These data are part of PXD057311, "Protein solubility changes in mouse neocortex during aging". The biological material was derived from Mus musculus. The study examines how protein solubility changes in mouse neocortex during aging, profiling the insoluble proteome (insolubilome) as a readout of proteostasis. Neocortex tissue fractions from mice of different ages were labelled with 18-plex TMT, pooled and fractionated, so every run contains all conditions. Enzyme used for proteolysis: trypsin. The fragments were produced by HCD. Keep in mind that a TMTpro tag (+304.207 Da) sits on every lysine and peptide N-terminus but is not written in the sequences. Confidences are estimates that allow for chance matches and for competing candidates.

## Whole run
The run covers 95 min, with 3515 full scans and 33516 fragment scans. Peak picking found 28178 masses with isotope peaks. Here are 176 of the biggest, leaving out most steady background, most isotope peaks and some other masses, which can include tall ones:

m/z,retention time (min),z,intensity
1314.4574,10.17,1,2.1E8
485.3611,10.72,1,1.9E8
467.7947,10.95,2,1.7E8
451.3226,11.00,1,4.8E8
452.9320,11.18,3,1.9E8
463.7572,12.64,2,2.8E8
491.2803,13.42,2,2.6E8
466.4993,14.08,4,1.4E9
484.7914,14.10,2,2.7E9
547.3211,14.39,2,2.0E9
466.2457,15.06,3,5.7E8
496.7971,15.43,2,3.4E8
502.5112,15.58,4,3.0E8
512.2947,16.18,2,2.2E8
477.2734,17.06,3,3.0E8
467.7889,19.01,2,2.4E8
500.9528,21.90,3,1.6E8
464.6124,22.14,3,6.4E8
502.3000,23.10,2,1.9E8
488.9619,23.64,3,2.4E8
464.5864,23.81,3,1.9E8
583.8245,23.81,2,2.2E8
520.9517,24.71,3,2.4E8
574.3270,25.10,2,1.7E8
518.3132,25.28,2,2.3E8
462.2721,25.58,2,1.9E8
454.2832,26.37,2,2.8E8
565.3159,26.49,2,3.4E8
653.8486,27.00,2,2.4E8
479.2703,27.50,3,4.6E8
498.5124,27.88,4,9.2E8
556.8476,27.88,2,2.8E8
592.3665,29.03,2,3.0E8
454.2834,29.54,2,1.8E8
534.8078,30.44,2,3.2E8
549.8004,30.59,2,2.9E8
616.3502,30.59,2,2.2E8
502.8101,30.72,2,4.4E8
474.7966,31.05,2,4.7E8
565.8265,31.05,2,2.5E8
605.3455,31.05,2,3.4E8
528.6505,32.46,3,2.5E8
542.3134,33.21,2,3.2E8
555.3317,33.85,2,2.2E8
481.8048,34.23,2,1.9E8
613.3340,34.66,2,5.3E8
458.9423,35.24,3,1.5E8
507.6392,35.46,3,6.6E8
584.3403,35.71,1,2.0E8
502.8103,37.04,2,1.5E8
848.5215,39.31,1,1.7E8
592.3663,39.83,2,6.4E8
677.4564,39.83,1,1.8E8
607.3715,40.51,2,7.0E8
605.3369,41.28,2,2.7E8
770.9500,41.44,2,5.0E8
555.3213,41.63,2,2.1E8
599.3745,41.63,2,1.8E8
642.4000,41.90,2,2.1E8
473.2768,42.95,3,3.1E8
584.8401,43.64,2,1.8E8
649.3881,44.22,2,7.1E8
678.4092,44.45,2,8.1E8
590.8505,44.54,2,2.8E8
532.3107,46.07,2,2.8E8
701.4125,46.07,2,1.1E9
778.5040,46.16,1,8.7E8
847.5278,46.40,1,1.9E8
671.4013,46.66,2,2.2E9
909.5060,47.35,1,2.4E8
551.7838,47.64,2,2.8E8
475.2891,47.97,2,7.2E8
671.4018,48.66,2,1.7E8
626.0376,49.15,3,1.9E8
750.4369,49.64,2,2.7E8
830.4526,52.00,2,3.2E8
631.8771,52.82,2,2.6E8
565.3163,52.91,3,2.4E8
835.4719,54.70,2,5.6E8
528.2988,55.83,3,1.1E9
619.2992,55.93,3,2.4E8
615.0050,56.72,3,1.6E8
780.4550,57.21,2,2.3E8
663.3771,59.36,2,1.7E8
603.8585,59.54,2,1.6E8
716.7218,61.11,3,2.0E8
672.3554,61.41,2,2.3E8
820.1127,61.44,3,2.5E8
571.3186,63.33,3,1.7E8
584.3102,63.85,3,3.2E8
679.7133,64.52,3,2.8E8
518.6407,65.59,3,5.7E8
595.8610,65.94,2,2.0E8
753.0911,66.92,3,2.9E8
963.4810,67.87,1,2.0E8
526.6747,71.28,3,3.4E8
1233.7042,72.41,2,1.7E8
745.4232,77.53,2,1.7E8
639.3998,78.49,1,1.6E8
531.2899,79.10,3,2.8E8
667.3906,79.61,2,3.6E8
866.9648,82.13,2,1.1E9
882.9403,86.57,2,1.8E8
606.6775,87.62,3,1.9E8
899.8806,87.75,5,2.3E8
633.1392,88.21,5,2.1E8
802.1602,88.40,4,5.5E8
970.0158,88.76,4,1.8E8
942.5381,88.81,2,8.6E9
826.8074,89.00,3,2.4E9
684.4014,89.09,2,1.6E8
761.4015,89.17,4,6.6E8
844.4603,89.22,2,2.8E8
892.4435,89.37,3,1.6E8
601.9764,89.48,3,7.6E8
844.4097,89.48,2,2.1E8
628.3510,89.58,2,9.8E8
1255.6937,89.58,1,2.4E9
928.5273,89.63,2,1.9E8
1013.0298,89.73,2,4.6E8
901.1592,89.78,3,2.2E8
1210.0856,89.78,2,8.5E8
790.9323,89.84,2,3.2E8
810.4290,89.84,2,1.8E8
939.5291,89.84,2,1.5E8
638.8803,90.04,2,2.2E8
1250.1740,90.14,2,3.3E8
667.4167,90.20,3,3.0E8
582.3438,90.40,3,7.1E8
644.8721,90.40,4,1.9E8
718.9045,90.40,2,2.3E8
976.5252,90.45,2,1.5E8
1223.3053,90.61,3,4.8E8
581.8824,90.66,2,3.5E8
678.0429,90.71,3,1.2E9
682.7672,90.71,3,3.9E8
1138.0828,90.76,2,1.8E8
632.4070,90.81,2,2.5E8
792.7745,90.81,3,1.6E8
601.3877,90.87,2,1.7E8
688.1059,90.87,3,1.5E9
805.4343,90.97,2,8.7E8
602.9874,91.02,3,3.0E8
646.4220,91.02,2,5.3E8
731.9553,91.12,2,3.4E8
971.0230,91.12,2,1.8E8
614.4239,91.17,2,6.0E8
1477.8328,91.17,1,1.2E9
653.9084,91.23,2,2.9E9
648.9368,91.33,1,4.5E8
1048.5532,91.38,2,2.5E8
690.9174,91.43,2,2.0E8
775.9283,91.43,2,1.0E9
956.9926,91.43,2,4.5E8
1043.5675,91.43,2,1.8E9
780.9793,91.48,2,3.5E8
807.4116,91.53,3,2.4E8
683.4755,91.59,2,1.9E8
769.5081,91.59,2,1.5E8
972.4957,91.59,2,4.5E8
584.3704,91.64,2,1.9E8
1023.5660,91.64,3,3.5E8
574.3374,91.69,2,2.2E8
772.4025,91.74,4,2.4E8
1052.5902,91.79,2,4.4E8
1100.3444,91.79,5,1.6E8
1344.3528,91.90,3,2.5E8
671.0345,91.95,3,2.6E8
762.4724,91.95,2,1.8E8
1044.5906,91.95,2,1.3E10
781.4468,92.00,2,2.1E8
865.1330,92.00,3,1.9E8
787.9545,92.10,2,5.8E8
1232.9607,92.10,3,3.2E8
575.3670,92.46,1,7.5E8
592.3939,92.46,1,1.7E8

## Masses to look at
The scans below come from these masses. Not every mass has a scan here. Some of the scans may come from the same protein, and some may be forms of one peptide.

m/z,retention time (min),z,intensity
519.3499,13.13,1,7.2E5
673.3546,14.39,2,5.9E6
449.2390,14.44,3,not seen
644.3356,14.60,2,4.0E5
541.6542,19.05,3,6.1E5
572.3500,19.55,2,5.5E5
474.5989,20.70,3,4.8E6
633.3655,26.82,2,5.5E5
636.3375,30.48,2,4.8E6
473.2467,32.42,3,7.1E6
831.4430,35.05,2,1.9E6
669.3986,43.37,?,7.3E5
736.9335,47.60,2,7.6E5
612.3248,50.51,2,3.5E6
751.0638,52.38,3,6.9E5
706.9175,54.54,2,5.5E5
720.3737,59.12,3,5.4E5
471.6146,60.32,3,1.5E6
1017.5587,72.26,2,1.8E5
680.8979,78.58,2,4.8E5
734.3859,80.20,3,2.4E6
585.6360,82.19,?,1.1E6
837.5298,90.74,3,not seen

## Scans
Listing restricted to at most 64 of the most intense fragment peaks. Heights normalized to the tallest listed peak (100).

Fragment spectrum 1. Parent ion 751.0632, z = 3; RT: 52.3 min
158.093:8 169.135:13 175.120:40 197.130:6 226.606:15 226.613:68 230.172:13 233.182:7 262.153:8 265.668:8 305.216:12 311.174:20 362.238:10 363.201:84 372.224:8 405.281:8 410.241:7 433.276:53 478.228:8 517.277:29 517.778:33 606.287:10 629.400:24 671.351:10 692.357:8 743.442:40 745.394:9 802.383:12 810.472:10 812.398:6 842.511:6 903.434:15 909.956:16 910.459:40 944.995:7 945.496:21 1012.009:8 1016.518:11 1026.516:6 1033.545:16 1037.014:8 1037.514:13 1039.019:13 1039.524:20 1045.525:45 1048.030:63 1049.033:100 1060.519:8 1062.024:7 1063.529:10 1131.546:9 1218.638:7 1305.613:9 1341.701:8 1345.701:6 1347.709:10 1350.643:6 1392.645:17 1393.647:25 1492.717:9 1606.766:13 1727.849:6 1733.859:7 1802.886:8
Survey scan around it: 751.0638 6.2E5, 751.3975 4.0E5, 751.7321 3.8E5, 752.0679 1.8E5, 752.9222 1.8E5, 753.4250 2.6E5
Ions assigned: 175.120: y1 +R; 262.153: y2 +S; 363.201: y3 +T; 478.228: y4 +D; 606.287: y5 +Q; 1033.545: y9; 517.277: y9(2+); 909.956: y17(2+); 362.238: b1 +G; 433.276: b2 +A; 629.400: b4 +PV; 743.442: b5 +N; 842.511: b6 +V; 1218.638: b10; 944.995: b16(2+); 158.093: y1-NH3; 802.383: y7-NH3; 903.434: y8-NH3; 1016.518: y9-NH3; 1131.546: y10-NH3; 1305.613: y12-NH3; 1392.645: y13-NH3; 405.281: a2; 745.394: p-NH3(3+); 169.135: internal-PV-CO; 197.130: internal-PV; 311.174: internal-PVN; 410.241: internal-PVNV; 305.216: tag ion; 517.778: y9(2+)+i; 1393.647: y13-NH3+i
Proposed peptides:
1. GAPVNVSSSDLTGRQDTSR (confidence 99%)

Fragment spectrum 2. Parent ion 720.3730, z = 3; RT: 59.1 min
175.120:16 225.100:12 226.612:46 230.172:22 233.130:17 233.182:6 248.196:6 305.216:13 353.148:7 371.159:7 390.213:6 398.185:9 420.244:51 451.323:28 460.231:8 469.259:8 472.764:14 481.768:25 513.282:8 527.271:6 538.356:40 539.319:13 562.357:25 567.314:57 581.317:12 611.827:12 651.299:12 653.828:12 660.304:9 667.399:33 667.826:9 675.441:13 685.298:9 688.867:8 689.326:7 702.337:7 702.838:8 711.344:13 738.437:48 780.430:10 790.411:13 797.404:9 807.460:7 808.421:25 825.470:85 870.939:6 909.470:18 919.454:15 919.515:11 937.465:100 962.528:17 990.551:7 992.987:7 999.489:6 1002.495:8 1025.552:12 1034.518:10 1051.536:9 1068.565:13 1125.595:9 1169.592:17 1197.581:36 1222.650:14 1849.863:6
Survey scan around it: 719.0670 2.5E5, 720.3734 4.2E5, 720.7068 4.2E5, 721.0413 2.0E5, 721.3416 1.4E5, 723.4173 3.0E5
Ions assigned: 451.323: y1 +K; 538.356: y2 +S; 667.399: y3 +E; 738.437: y4 +A; 825.470: y5 +S; 962.528: y6 +H; 481.768: y6(2+); 1125.595: y7 +Y; 1222.650: y8 +P; 611.827: y8(2+); 420.244: b1 +D; 567.314: b2 +F; 808.421: b5 +PGS; 937.465: b6 +E; 1034.518: b7 +P; 1197.581: b8 +Y; 667.826: b9(2+) +H; 711.344: b10(2+) +S; 807.460: y5-H2O; 472.764: y6-H2O(2+); 790.411: b5-H2O; 919.454: b6-H2O; 702.337: b10-H2O(2+); 539.319: a2; 780.430: a5; 909.470: a6; 1169.592: a8; 225.100: internal-HS; 371.159: internal-PGSE; 398.185: internal-PYH; 685.298: internal-PYHSAE; 305.216: tag ion; 702.838: b10-H2O(2+)+i
Proposed peptides:
1. DFPGSEPYHSAESK (confidence 99%)

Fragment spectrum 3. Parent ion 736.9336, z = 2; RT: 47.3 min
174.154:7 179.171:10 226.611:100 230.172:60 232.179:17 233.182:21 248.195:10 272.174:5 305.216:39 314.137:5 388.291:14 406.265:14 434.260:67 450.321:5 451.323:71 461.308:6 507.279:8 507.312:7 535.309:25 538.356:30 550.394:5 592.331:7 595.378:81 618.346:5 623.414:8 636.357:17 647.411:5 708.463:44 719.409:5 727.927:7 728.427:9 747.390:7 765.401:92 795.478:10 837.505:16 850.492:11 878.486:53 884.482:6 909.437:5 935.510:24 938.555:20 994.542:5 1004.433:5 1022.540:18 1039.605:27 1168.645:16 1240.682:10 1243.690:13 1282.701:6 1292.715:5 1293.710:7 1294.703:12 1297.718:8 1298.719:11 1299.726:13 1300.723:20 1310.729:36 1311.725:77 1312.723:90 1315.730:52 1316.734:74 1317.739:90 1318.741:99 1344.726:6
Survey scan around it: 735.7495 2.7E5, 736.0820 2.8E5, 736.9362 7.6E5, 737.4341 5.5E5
Ions assigned: 451.323: y1 +K; 538.356: y2 +S; 595.378: y3 +G; 708.463: y4 +L; 837.505: y5 +E; 938.555: y6 +T; 1039.605: y7 +T; 434.260: b1 +E; 535.309: b2 +T; 636.357: b3 +T; 765.401: b4 +E; 878.486: b5 +L; 935.510: b6 +G; 1022.540: b7 +S; 618.346: b3-H2O; 747.390: b4-H2O; 406.265: a1; 507.312: a2; 850.492: a5; 994.542: a7; 727.927: p-H2O(2+); 305.216: tag ion; 728.427: p-H2O(2+)+i
Proposed peptides:
1. ETTELGSK (confidence 99%)

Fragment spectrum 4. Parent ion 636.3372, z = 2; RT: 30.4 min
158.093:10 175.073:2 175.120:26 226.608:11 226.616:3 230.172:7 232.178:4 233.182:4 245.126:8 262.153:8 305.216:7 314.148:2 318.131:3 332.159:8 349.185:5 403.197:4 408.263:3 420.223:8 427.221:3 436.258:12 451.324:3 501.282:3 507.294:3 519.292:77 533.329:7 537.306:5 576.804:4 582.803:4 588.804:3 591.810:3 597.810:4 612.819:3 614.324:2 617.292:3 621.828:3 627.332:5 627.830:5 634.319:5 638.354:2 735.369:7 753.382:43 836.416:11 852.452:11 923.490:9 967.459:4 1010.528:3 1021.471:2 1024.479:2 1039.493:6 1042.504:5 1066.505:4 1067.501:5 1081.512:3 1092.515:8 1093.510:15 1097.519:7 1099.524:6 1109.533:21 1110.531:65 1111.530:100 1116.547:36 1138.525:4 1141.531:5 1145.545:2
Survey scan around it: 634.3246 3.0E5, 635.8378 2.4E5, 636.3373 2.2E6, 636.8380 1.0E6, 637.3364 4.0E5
Ions assigned: 175.120: y1 +R; 262.153: y2 +S; 349.185: y3 +S; 420.223: y4 +A; 519.292: y5 +V; 634.319: y6 +D; 735.369: y7 +T; 836.416: y8 +T; 436.258: b1 +M; 537.306: b2 +T; 638.354: b3 +T; 753.382: b4 +D; 852.452: b5 +V; 923.490: b6 +A; 1010.528: b7 +S; 158.093: y1-NH3; 245.126: y2-NH3; 332.159: y3-NH3; 403.197: y4-NH3; 501.282: y5-H2O; 617.292: y6-NH3; 408.263: a1; 627.332: p-H2O(2+); 627.830: p-NH3(2+); 175.073: internal-SS; 318.131: internal-TTD; 305.216: tag ion
Proposed peptides:
1. MTTDVASSR (confidence 99%)

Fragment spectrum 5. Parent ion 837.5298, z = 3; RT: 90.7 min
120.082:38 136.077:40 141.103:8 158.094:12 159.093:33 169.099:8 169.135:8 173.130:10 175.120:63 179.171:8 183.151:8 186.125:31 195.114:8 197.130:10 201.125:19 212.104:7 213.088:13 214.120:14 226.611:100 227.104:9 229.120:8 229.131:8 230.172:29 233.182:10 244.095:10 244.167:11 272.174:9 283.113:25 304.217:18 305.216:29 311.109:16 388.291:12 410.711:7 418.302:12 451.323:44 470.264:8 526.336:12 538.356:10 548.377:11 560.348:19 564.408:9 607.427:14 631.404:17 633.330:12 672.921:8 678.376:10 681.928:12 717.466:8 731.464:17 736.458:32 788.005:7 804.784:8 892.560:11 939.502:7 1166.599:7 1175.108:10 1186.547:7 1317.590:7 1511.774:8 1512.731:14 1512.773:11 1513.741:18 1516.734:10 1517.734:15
Ions assigned: 451.323: y1 +K; 538.356: y2 +S; 736.458: y4 +PT; 526.336: b3(2+) +WKQ; 631.404: b5(2+) +PL; 681.928: b6(2+) +T; 731.464: b7(2+) +V; 788.005: b8(2+) +I; 672.921: b6-H2O(2+); 159.093: Imm-W; 305.216: tag ion
Proposed peptides:
1. WKQPLTVIVTPTSK (confidence 99%)

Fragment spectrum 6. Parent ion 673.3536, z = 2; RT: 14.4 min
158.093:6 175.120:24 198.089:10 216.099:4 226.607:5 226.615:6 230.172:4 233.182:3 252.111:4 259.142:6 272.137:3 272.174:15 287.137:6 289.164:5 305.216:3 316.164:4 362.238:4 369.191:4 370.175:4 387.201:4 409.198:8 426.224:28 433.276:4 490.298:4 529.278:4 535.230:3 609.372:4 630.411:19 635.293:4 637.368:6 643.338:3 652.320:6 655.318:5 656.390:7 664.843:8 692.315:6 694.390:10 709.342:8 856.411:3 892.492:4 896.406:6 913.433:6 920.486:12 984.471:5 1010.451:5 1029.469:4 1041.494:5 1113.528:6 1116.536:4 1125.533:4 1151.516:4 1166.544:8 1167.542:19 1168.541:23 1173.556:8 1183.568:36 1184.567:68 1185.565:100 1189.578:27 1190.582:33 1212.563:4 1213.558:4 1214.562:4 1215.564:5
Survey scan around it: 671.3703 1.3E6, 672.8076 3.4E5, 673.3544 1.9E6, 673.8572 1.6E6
Ions assigned: 175.120: y1 +R; 289.164: y2 +N; 426.224: y3 +H; 652.320: y5 +PE; 709.342: y6 +G; 856.411: y7 +F; 913.433: y8 +G; 984.471: y9 +A; 362.238: b1 +G; 433.276: b2 +A; 490.298: b3 +G; 637.368: b4 +F; 694.390: b5 +G; 920.486: b7 +PE; 529.278: b8(2+) +H; 158.093: y1-NH3; 272.137: y2-NH3; 409.198: y3-NH3; 635.293: y5-NH3; 692.315: y6-NH3; 896.406: y8-NH3; 609.372: a4; 892.492: a7; 664.843: p-NH3(2+); 305.216: tag ion
Proposed peptides:
1. GAGFGPEHNR (confidence 99%)

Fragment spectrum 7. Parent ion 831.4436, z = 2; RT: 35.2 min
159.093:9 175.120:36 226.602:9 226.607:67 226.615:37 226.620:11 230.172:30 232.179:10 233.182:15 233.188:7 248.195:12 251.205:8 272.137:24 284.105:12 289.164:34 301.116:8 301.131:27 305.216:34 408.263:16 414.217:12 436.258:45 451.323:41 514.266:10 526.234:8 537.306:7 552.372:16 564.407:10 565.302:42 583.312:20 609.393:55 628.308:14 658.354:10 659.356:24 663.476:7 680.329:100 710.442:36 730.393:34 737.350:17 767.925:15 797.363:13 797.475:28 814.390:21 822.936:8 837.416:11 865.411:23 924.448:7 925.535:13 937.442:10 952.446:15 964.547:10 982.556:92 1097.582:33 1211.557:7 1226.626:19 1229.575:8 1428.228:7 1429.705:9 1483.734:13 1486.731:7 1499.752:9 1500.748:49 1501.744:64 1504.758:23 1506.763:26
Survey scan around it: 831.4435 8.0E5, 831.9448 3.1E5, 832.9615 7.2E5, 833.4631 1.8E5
Ions assigned: 451.323: y1 +K; 982.556: y6; 1097.582: y7 +D; 1226.626: y8 +E; 436.258: b1 +M; 565.302: b2 +E; 680.329: b3 +D; 1211.557: b8; 964.547: y6-H2O; 408.263: a1; 537.306: a2; 822.936: p-NH3(2+); 305.216: tag ion
Proposed peptides:
1. MEDSPTM[Oxidation]VK (confidence 85%)

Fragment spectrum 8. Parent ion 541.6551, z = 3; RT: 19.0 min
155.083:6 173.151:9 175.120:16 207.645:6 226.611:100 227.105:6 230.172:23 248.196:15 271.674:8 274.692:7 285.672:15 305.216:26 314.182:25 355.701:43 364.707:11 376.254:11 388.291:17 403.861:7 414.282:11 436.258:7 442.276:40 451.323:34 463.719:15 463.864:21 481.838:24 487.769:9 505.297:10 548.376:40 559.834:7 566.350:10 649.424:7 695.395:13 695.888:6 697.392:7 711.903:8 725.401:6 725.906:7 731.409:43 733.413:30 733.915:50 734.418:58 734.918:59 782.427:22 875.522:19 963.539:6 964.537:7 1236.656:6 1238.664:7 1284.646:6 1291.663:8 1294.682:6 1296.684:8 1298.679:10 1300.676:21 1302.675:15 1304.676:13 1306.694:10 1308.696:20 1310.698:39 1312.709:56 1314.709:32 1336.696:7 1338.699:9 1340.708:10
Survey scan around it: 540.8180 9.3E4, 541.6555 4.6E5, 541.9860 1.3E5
Ions assigned: 451.323: y1 +K; 548.376: y2 +P; 274.692: y2(2+); 649.424: y3 +T; 875.522: y5 +PE; 559.834: y7(2+) +SR; 376.254: b1 +A; 505.297: b2 +E; 487.769: b6(2+); 731.409: b4-NH3; 305.216: tag ion
Proposed peptides:
1. AESRPETPK (confidence 99%)

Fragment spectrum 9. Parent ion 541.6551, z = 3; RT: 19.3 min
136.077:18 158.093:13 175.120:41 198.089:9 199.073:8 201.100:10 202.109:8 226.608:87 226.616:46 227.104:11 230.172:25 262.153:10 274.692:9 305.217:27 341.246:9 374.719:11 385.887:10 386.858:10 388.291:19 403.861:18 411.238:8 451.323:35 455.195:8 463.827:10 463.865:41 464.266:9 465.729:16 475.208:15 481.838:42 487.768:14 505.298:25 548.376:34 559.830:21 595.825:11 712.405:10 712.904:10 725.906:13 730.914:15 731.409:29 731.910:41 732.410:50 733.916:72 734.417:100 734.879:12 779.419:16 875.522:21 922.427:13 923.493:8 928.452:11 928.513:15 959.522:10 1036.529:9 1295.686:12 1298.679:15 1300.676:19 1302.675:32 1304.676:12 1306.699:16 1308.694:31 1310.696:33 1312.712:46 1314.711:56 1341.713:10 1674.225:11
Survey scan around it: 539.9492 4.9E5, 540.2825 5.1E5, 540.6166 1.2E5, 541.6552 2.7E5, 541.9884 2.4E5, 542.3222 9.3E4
Same precursor as scan 8 and at about the same time. Recurring here: scan 8's b2, b6(2+), y1, y2, y2(2+), y5 and y7(2+).
Ions assigned: 451.323: y1 +K; 548.376: y2 +P; 274.692: y2(2+); 875.522: y5 +PET; 559.830: y7(2+) +SR; 505.298: b2 +AE; 374.719: b4(2+) +SR; 487.768: b6(2+) +PE; 731.409: b4-NH3; 305.217: tag ion
Proposed peptides:
1. AESRPETPK (confidence 90%)

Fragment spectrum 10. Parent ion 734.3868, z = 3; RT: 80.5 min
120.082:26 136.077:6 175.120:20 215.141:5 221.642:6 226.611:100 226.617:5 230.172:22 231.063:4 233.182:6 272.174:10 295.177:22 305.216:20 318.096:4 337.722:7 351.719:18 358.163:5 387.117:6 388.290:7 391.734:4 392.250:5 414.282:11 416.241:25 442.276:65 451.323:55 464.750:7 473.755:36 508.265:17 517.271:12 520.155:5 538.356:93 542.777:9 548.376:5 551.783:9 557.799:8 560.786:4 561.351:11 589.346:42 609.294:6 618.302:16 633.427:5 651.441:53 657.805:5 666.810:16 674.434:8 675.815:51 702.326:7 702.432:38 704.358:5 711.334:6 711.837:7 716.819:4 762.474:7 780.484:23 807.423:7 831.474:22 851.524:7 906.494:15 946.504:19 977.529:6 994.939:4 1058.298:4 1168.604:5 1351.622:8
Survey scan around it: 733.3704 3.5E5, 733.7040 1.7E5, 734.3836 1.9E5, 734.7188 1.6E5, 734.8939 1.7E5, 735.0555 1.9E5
Ions assigned: 451.323: y1 +K; 538.356: y2 +S; 651.441: y3 +L; 780.484: y4 +E; 851.524: y5 +A; 1168.604: y8 +SDD; 442.276: b1 +H; 221.642: b1(2+); 589.346: b2 +F; 295.177: b2(2+); 702.432: b3 +L; 351.719: b3(2+); 831.474: b4 +E; 416.241: b4(2+); 946.504: b5 +D; 473.755: b5(2+); 517.271: b6(2+) +S; 560.786: b7(2+) +S; 618.302: b8(2+) +D; 675.815: b9(2+) +D; 711.334: b10(2+) +A; 633.427: y3-H2O; 762.474: y4-H2O; 464.750: b5-H2O(2+); 508.265: b6-H2O(2+); 551.783: b7-H2O(2+); 609.294: b8-H2O(2+); 666.810: b9-H2O(2+); 702.326: b10-H2O(2+); 414.282: a1; 561.351: a2; 674.434: a3; 231.063: internal-DD; 318.096: internal-SDD; 358.163: internal-LED; 120.082: Imm-F; 305.216: tag ion; 711.837: b10(2+)+i
Proposed peptides:
1. HFLEDSSDDAELSK (confidence 99%)

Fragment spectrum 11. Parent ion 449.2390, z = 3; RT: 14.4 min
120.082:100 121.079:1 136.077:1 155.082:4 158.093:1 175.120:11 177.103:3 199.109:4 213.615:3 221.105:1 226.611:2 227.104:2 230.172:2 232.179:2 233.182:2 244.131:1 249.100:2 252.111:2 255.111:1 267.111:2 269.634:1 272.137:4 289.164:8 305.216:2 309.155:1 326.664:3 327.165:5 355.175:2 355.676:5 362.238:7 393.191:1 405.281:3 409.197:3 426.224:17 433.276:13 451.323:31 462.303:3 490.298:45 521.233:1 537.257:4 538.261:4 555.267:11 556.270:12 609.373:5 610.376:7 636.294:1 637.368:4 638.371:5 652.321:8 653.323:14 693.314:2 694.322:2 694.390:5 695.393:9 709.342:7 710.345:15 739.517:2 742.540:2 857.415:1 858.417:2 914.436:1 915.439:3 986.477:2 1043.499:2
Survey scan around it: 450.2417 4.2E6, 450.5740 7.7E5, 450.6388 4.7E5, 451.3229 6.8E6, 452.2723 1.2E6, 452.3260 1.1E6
Same neutral mass as scan 6, in a different charge state and at about the same time. Shared peaks include scan 6's b3, b4, b5, y1, y2, y3, y5 and y6.
Ions assigned: 175.120: y1 +R; 289.164: y2 +N; 426.224: y3 +H; 213.615: y3(2+); 555.267: y4 +E; 652.321: y5 +P; 326.664: y5(2+); 709.342: y6 +G; 355.175: y6(2+); 362.238: b1 +G; 433.276: b2 +A; 490.298: b3 +G; 637.368: b4 +F; 694.390: b5 +G; 158.093: y1-NH3; 272.137: y2-NH3; 409.197: y3-NH3; 537.257: y4-H2O; 405.281: a2; 462.303: a3; 609.373: a4; 155.082: internal-GP; 199.109: internal-PE-CO; 227.104: internal-PE; 249.100: internal-EH-H2O; 252.111: internal-HN; 267.111: internal-EH; 120.082: Imm-F; 305.216: tag ion
Proposed peptides:
1. GAGFGPEHNR (confidence 99%)

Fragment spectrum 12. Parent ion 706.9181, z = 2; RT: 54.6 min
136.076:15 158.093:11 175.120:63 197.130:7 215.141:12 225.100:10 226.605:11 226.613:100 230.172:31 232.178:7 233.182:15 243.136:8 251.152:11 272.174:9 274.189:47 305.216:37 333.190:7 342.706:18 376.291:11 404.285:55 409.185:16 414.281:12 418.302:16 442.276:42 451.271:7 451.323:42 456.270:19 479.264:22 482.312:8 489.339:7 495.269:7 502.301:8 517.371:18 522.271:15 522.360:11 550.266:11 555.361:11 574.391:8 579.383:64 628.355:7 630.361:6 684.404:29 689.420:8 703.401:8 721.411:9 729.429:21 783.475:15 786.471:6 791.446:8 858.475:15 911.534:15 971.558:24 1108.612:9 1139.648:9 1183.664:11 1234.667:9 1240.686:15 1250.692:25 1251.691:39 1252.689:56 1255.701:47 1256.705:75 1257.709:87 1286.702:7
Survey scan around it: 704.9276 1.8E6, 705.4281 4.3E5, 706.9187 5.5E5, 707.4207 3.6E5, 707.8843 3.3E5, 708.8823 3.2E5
Ions assigned: 175.120: y1 +R; 274.189: y2 +V; 502.301: y4 +VE; 630.361: y5 +Q; 729.429: y6 +V; 858.475: y7 +E; 971.558: y8 +L; 442.276: b1 +H; 555.361: b2 +L; 684.404: b3 +E; 783.475: b4 +V; 911.534: b5 +Q; 456.270: b5(2+); 1139.648: b7 +VE; 158.093: y1-NH3; 414.281: a1; 305.216: tag ion
Proposed peptides:
1. HLEVQVEVR (confidence 99%)

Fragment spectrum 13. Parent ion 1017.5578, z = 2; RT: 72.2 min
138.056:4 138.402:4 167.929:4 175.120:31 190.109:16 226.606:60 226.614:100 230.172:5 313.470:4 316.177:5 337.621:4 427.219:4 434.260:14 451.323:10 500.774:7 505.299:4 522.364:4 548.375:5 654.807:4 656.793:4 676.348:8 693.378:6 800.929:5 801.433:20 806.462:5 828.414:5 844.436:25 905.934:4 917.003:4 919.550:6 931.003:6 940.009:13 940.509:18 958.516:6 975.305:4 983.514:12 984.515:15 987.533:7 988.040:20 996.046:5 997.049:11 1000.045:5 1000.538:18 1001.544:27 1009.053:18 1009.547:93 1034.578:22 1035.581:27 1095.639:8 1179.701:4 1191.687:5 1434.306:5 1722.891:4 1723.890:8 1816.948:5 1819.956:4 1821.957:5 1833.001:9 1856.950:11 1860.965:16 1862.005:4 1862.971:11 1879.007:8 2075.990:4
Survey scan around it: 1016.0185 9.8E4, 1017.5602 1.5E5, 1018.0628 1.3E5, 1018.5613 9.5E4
Ions assigned: 175.120: y1 +R; 676.348: y5; 844.436: y7 +PA; 1000.538: y8 +R; 500.774: y8(2+); 800.929: y14(2+); 434.260: b1 +E; 505.299: b2 +A; 693.378: b4 +ST; 806.462: b5 +L; 919.550: b6 +I; 1034.578: b7 +D; 983.514: y8-NH3; 1009.053: p-NH3(2+); 1035.581: b7+i
Proposed peptides:
1. EASTLIDRPAPQFER (confidence 99%)

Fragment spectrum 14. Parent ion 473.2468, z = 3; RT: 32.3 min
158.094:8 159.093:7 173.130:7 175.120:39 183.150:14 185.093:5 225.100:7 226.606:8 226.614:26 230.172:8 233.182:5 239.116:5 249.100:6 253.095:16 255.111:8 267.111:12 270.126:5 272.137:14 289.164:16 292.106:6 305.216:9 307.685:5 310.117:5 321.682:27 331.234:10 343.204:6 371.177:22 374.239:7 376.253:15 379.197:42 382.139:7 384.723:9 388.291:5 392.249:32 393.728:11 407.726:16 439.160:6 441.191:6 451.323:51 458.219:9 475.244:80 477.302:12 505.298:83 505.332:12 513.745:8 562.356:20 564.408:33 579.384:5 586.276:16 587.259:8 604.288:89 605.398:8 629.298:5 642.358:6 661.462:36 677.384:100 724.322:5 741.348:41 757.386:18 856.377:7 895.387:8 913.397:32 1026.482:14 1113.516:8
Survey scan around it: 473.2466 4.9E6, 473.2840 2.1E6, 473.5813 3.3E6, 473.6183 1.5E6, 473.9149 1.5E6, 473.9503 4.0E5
Ions assigned: 175.120: y1 +R; 289.164: y2 +N; 475.244: y3 +W; 604.288: y4 +E; 741.348: y5 +H; 371.177: y5(2+); 856.377: y6 +D; 913.397: y7 +G; 1026.482: y8 +L; 513.745: y8(2+); 392.249: b1 +S; 505.332: b2 +L; 562.356: b3 +G; 677.384: b4 +D; 407.726: b5(2+) +H; 158.094: y1-NH3; 272.137: y2-NH3; 458.219: y3-NH3; 586.276: y4-H2O; 587.259: y4-NH3; 724.322: y5-NH3; 895.387: y7-H2O; 225.100: internal-DH-CO; 239.116: internal-HE-CO; 249.100: internal-HE-H2O; 253.095: internal-DH; 267.111: internal-HE; 310.117: internal-GDH; 382.139: internal-DHE; 439.160: internal-GDHE; 159.093: Imm-W; 305.216: tag ion
Proposed peptides:
1. SLGDHEWNR (confidence 99%)

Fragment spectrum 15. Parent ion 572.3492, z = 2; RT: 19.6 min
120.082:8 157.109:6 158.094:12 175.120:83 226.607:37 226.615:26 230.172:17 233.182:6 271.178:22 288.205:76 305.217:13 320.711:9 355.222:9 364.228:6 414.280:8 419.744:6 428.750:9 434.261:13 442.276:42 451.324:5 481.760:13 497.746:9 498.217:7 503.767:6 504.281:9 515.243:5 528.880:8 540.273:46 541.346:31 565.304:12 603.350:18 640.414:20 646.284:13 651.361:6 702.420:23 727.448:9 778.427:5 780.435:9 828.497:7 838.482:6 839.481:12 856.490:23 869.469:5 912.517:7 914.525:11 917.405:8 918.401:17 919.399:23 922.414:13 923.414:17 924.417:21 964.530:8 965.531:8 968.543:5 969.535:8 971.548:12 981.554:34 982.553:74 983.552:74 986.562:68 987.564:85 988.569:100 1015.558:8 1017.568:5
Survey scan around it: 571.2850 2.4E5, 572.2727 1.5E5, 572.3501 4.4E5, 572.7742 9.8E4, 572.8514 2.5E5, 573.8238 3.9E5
Ions assigned: 175.120: y1 +R; 288.205: y2 +I; 504.281: y4 +SE; 603.350: y5 +V; 702.420: y6 +V; 442.276: b1 +H; 541.346: b2 +V; 640.414: b3 +V; 727.448: b4 +S; 364.228: b4(2+); 856.490: b5 +E; 428.750: b5(2+); 157.109: y1-H2O; 158.094: y1-NH3; 271.178: y2-NH3; 355.222: b4-H2O(2+); 838.482: b5-H2O; 419.744: b5-H2O(2+); 414.280: a1; 828.497: a5; 305.217: tag ion
Proposed peptides:
1. HVVSEIR (confidence 99%)

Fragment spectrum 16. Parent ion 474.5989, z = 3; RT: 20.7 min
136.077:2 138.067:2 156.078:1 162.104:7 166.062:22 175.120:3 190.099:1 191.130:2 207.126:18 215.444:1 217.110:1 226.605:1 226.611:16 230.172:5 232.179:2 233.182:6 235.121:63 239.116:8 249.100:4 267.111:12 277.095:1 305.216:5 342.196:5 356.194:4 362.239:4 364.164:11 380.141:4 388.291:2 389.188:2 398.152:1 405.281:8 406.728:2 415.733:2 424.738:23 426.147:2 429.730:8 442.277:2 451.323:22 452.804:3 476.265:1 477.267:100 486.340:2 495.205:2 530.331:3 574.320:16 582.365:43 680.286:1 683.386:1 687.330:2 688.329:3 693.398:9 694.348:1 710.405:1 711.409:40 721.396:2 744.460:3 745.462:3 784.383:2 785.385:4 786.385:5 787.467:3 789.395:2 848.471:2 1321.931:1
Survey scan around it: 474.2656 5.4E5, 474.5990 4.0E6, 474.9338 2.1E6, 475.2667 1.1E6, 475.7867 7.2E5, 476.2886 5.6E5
Ions assigned: 451.323: y1 +K; 582.365: y2 +M; 711.409: y3 +E; 848.471: y4 +H; 424.738: y4(2+); 362.239: b1 +G; 477.267: b2 +D; 574.320: b3 +P; 356.194: b4(2+) +H; 693.398: y3-H2O; 415.733: y4-H2O(2+); 207.126: internal-PH-CO; 235.121: internal-PH; 239.116: internal-HE-CO; 249.100: internal-HE-H2O; 267.111: internal-HE; 364.164: internal-PHE; 380.141: internal-HEM-H2O; 398.152: internal-HEM; 495.205: internal-PHEM; 305.216: tag ion
Proposed peptides:
1. GDPHEMK (confidence 99%)

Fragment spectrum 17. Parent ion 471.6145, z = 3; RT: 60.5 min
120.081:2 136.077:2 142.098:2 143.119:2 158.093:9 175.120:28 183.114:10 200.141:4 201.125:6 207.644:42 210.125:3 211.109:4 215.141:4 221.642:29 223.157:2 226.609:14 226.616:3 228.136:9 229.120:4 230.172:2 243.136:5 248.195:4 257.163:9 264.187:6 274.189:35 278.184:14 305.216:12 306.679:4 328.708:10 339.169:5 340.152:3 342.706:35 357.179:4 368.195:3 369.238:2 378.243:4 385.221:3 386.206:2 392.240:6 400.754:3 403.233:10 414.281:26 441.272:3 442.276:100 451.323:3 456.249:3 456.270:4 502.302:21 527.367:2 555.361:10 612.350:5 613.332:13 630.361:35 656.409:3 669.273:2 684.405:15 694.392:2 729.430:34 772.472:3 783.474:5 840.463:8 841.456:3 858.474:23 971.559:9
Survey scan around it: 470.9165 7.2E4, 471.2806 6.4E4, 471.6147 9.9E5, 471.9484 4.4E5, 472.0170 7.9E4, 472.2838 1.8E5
Same neutral mass as scan 12, in a different charge state, but 6 min later. The peaks in common include scan 12's b5(2+), y1, y2, y4, y5, y6, y7 and y8.
Ions assigned: 175.120: y1 +R; 274.189: y2 +V; 403.233: y3 +E; 502.302: y4 +V; 630.361: y5 +Q; 729.430: y6 +V; 858.474: y7 +E; 971.559: y8 +L; 442.276: b1 +H; 221.642: b1(2+); 555.361: b2 +L; 278.184: b2(2+); 684.405: b3 +E; 342.706: b3(2+); 783.474: b4 +V; 392.240: b4(2+); 456.270: b5(2+) +Q; 158.093: y1-NH3; 257.163: y2-NH3; 385.221: y3-H2O; 386.206: y3-NH3; 612.350: y5-H2O; 613.332: y5-NH3; 306.679: y5-H2O(2+); 840.463: y7-H2O; 414.281: a1; 527.367: a2; 656.409: a3; 200.141: internal-VQ-CO; 201.125: internal-EV-CO; 211.109: internal-EV-H2O; 215.141: internal-LE-CO; 228.136: internal-VQ; 229.120: internal-EV; 243.136: internal-LE; 339.169: internal-EVQ-H2O; 357.179: internal-EVQ; 456.249: internal-EVQV; 305.216: tag ion
Proposed peptides:
1. HLEVQVEVR (confidence 99%)

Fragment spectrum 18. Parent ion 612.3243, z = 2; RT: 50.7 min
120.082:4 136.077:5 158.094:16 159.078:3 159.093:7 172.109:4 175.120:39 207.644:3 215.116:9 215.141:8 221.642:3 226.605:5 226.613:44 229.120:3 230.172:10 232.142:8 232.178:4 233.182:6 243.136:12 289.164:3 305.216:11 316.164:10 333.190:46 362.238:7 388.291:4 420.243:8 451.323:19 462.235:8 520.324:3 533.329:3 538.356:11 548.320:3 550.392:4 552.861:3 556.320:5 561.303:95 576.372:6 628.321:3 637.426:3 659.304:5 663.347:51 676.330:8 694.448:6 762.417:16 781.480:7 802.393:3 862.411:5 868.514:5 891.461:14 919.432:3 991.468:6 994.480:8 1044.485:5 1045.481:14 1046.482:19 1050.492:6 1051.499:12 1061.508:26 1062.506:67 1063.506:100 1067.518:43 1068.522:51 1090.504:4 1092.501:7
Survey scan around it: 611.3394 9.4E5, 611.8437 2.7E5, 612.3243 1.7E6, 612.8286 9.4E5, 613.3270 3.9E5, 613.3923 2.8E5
Ions assigned: 175.120: y1 +R; 232.142: y2 +G; 333.190: y3 +T; 462.235: y4 +E; 561.303: y5 +V; 676.330: y6 +D; 862.411: y7 +W; 362.238: b1 +G; 548.320: b2 +W; 663.347: b3 +D; 762.417: b4 +V; 891.461: b5 +E; 158.094: y1-NH3; 215.116: y2-NH3; 316.164: y3-NH3; 659.304: y6-NH3; 520.324: a2; 159.093: Imm-W; 305.216: tag ion
Proposed peptides:
1. GWDVETGR (confidence 99%)

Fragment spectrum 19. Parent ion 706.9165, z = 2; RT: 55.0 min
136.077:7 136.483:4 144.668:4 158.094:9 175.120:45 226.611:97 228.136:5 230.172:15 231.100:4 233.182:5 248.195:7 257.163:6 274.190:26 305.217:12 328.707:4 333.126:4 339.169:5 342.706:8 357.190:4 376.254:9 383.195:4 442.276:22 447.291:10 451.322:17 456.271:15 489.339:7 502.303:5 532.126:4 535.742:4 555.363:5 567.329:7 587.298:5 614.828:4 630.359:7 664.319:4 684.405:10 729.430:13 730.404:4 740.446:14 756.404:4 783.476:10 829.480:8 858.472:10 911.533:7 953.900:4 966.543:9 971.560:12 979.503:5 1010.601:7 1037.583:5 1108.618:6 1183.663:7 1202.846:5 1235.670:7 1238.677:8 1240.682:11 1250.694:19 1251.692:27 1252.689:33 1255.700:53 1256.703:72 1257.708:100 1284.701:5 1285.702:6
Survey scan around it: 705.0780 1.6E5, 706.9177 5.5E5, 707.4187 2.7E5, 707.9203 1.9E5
Same precursor as scan 12 and at about the same time. The peaks in common include that scan's b5(2+), y1, y2, y4, y5, y6, y7 and y8.
Ions assigned: 175.120: y1 +R; 274.190: y2 +V; 502.303: y4 +VE; 630.359: y5 +Q; 729.430: y6 +V; 858.472: y7 +E; 971.560: y8 +L; 442.276: b1 +H; 555.363: b2 +L; 684.405: b3 +E; 783.476: b4 +V; 911.533: b5 +Q; 456.271: b5(2+); 1010.601: b6 +V; 158.094: y1-NH3; 257.163: y2-NH3; 305.217: tag ion
Proposed peptides:
1. HLEVQVEVR (confidence 99%)

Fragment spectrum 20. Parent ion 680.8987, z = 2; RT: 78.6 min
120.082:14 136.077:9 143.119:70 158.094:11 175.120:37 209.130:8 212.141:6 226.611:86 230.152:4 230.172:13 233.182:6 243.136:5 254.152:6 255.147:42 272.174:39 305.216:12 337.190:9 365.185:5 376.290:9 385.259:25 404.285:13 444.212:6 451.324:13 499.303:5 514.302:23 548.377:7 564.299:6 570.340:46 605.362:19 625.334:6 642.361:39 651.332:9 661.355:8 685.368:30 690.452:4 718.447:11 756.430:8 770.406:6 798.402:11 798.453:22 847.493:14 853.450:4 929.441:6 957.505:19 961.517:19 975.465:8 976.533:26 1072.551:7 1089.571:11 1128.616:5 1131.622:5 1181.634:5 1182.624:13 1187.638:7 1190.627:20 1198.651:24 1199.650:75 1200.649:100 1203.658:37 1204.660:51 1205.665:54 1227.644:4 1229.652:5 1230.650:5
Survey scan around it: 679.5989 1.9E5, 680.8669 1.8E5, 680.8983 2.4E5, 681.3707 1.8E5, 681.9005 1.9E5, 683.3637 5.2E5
Ions assigned: 175.120: y1 +R; 272.174: y2 +P; 385.259: y3 +L; 514.302: y4 +E; 756.430: y6 +LE; 957.505: y8 +SN; 404.285: b1 +V; 605.362: b3 +SN; 718.447: b4 +L; 847.493: b5 +E; 976.533: b6 +E; 158.094: y1-NH3; 255.147: y2-NH3; 625.334: y5-H2O; 853.450: y7-NH3; 376.290: a1; 690.452: a4; 444.212: internal-SNLE; 305.216: tag ion
Proposed peptides:
1. VSNLEELPR (confidence 99%)

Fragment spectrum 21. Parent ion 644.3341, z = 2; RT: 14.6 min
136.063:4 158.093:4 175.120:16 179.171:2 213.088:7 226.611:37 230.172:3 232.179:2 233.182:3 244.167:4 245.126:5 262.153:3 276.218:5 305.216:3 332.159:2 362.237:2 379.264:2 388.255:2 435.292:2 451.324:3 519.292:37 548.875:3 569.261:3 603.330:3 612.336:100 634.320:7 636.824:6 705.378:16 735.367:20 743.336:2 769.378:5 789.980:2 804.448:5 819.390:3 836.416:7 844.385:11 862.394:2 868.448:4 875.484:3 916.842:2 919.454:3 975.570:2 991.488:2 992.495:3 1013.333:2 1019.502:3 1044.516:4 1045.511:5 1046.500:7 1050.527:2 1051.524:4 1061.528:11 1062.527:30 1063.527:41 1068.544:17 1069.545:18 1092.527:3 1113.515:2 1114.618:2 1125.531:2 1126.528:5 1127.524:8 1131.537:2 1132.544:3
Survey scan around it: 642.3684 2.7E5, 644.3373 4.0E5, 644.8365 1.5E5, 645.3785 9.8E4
Compared with scan 4, the neutral mass is about 15.99 Da heavier. The peaks in common include scan 4's y1, y2, y5, y6, y7 and y8. Moved by the same mass: that scan's b4 to 769.378, b5 to 868.448.
Ions assigned: 175.120: y1 +R; 262.153: y2 +S; 519.292: y5 +VAS; 634.320: y6 +D; 735.367: y7 +T; 836.416: y8 +T; 769.378: b4; 868.448: b5 +V; 158.093: y1-NH3; 245.126: y2-NH3; 332.159: y3-NH3; 819.390: y8-NH3; 705.378: b4-CH4SO; 804.448: b5-CH4SO; 875.484: b6-CH4SO; 612.336: p-CH4SO(2+); 305.216: tag ion
Proposed peptides:
1. M[Oxidation]TTDVASSR (confidence 99%)

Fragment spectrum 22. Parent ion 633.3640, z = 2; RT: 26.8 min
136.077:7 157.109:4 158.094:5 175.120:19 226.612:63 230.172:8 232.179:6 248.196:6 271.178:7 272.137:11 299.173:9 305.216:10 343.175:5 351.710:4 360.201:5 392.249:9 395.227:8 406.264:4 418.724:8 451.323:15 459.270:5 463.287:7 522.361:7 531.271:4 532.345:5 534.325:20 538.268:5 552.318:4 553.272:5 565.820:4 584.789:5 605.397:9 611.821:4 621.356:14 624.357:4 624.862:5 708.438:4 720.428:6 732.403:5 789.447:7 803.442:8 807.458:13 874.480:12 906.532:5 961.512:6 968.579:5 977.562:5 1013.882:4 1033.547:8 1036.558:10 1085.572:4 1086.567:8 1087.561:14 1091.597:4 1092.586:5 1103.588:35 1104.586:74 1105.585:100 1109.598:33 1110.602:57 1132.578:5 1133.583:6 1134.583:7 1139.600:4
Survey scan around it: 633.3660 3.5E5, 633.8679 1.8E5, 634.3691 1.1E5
Ions assigned: 175.120: y1 +R; 360.201: y4 +AGG; 459.270: y5 +V; 732.403: y8 +SVS; 803.442: y9 +A; 874.480: y10 +A; 392.249: b1 +S; 463.287: b2 +A; 534.325: b3 +A; 621.356: b4 +S; 720.428: b5 +V; 807.458: b6 +S; 906.532: b7 +V; 977.562: b8 +A; 157.109: y1-H2O; 158.094: y1-NH3; 272.137: y3-NH3; 343.175: y4-NH3; 789.447: b6-H2O; 624.357: p-H2O(2+); 305.216: tag ion; 624.862: p-H2O(2+)+i
Proposed peptides:
1. SAASVSVAGGR (confidence 99%)

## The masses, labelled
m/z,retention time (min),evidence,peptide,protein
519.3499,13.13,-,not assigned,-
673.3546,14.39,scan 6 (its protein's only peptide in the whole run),GAGFGPEHNR,Ociad2 (rests on one peptide)
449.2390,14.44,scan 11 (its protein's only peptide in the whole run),GAGFGPEHNR,Ociad2 (rests on one peptide)
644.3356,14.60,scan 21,M[Oxidation]TTDVASSR,Ppfia2
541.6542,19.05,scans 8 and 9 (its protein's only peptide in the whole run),AESRPETPK,Nipbl (rests on one peptide)
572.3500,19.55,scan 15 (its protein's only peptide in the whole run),HVVSEIR,Galk1 (rests on one peptide)
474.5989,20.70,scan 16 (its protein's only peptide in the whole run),GDPHEMK,Ndufa10 (rests on one peptide)
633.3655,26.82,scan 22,SAASVSVAGGR,Mib2
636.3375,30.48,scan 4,MTTDVASSR,Ppfia2
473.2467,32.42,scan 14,SLGDHEWNR,Ppfia2
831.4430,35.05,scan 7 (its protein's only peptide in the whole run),MEDSPTM[Oxidation]VK,Slc14a1 (rests on one peptide)
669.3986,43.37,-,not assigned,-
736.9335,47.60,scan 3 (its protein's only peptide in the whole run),ETTELGSK,Astn2 (rests on one peptide)
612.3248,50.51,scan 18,GWDVETGR,Mib2
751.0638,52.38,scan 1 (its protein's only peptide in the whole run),GAPVNVSSSDLTGRQDTSR,Csnk1d (rests on one peptide)
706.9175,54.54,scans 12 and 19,HLEVQVEVR,Epb41l2
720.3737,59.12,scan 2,DFPGSEPYHSAESK,Septin4
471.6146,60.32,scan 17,HLEVQVEVR,Epb41l2
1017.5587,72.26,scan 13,EASTLIDRPAPQFER,Epb41l2
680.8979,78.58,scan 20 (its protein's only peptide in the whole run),VSNLEELPR,Aifm2 (rests on one peptide)
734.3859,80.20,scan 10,HFLEDSSDDAELSK,Septin4
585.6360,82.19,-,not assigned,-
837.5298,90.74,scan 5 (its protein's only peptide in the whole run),WKQPLTVIVTPTSK,Itch (rests on one peptide)

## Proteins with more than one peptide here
- Scans 2 and 10: 2 peptides of Septin-4 (Septin4, P28661). These scans cover residues 23-36 and 40-53 of its 478 residues.
- Scans 4, 14 and 21: 2 peptides of Liprin-alpha-2 (Ppfia2, Q8BSS9). These scans cover residues 594-602 and 1235-1243 of its 1257 residues.
- Scans 12, 13, 17 and 19: 2 peptides of Band 4.1-like protein 2 (Epb41l2, O70318). These scans cover residues 136-144 and 520-534 of its 988 residues.
- Scans 18 and 22: 2 peptides of E3 ubiquitin-protein ligase MIB2 (Mib2, B2RUG2). These scans cover residues 189-196 and 378-388 of its 946 residues.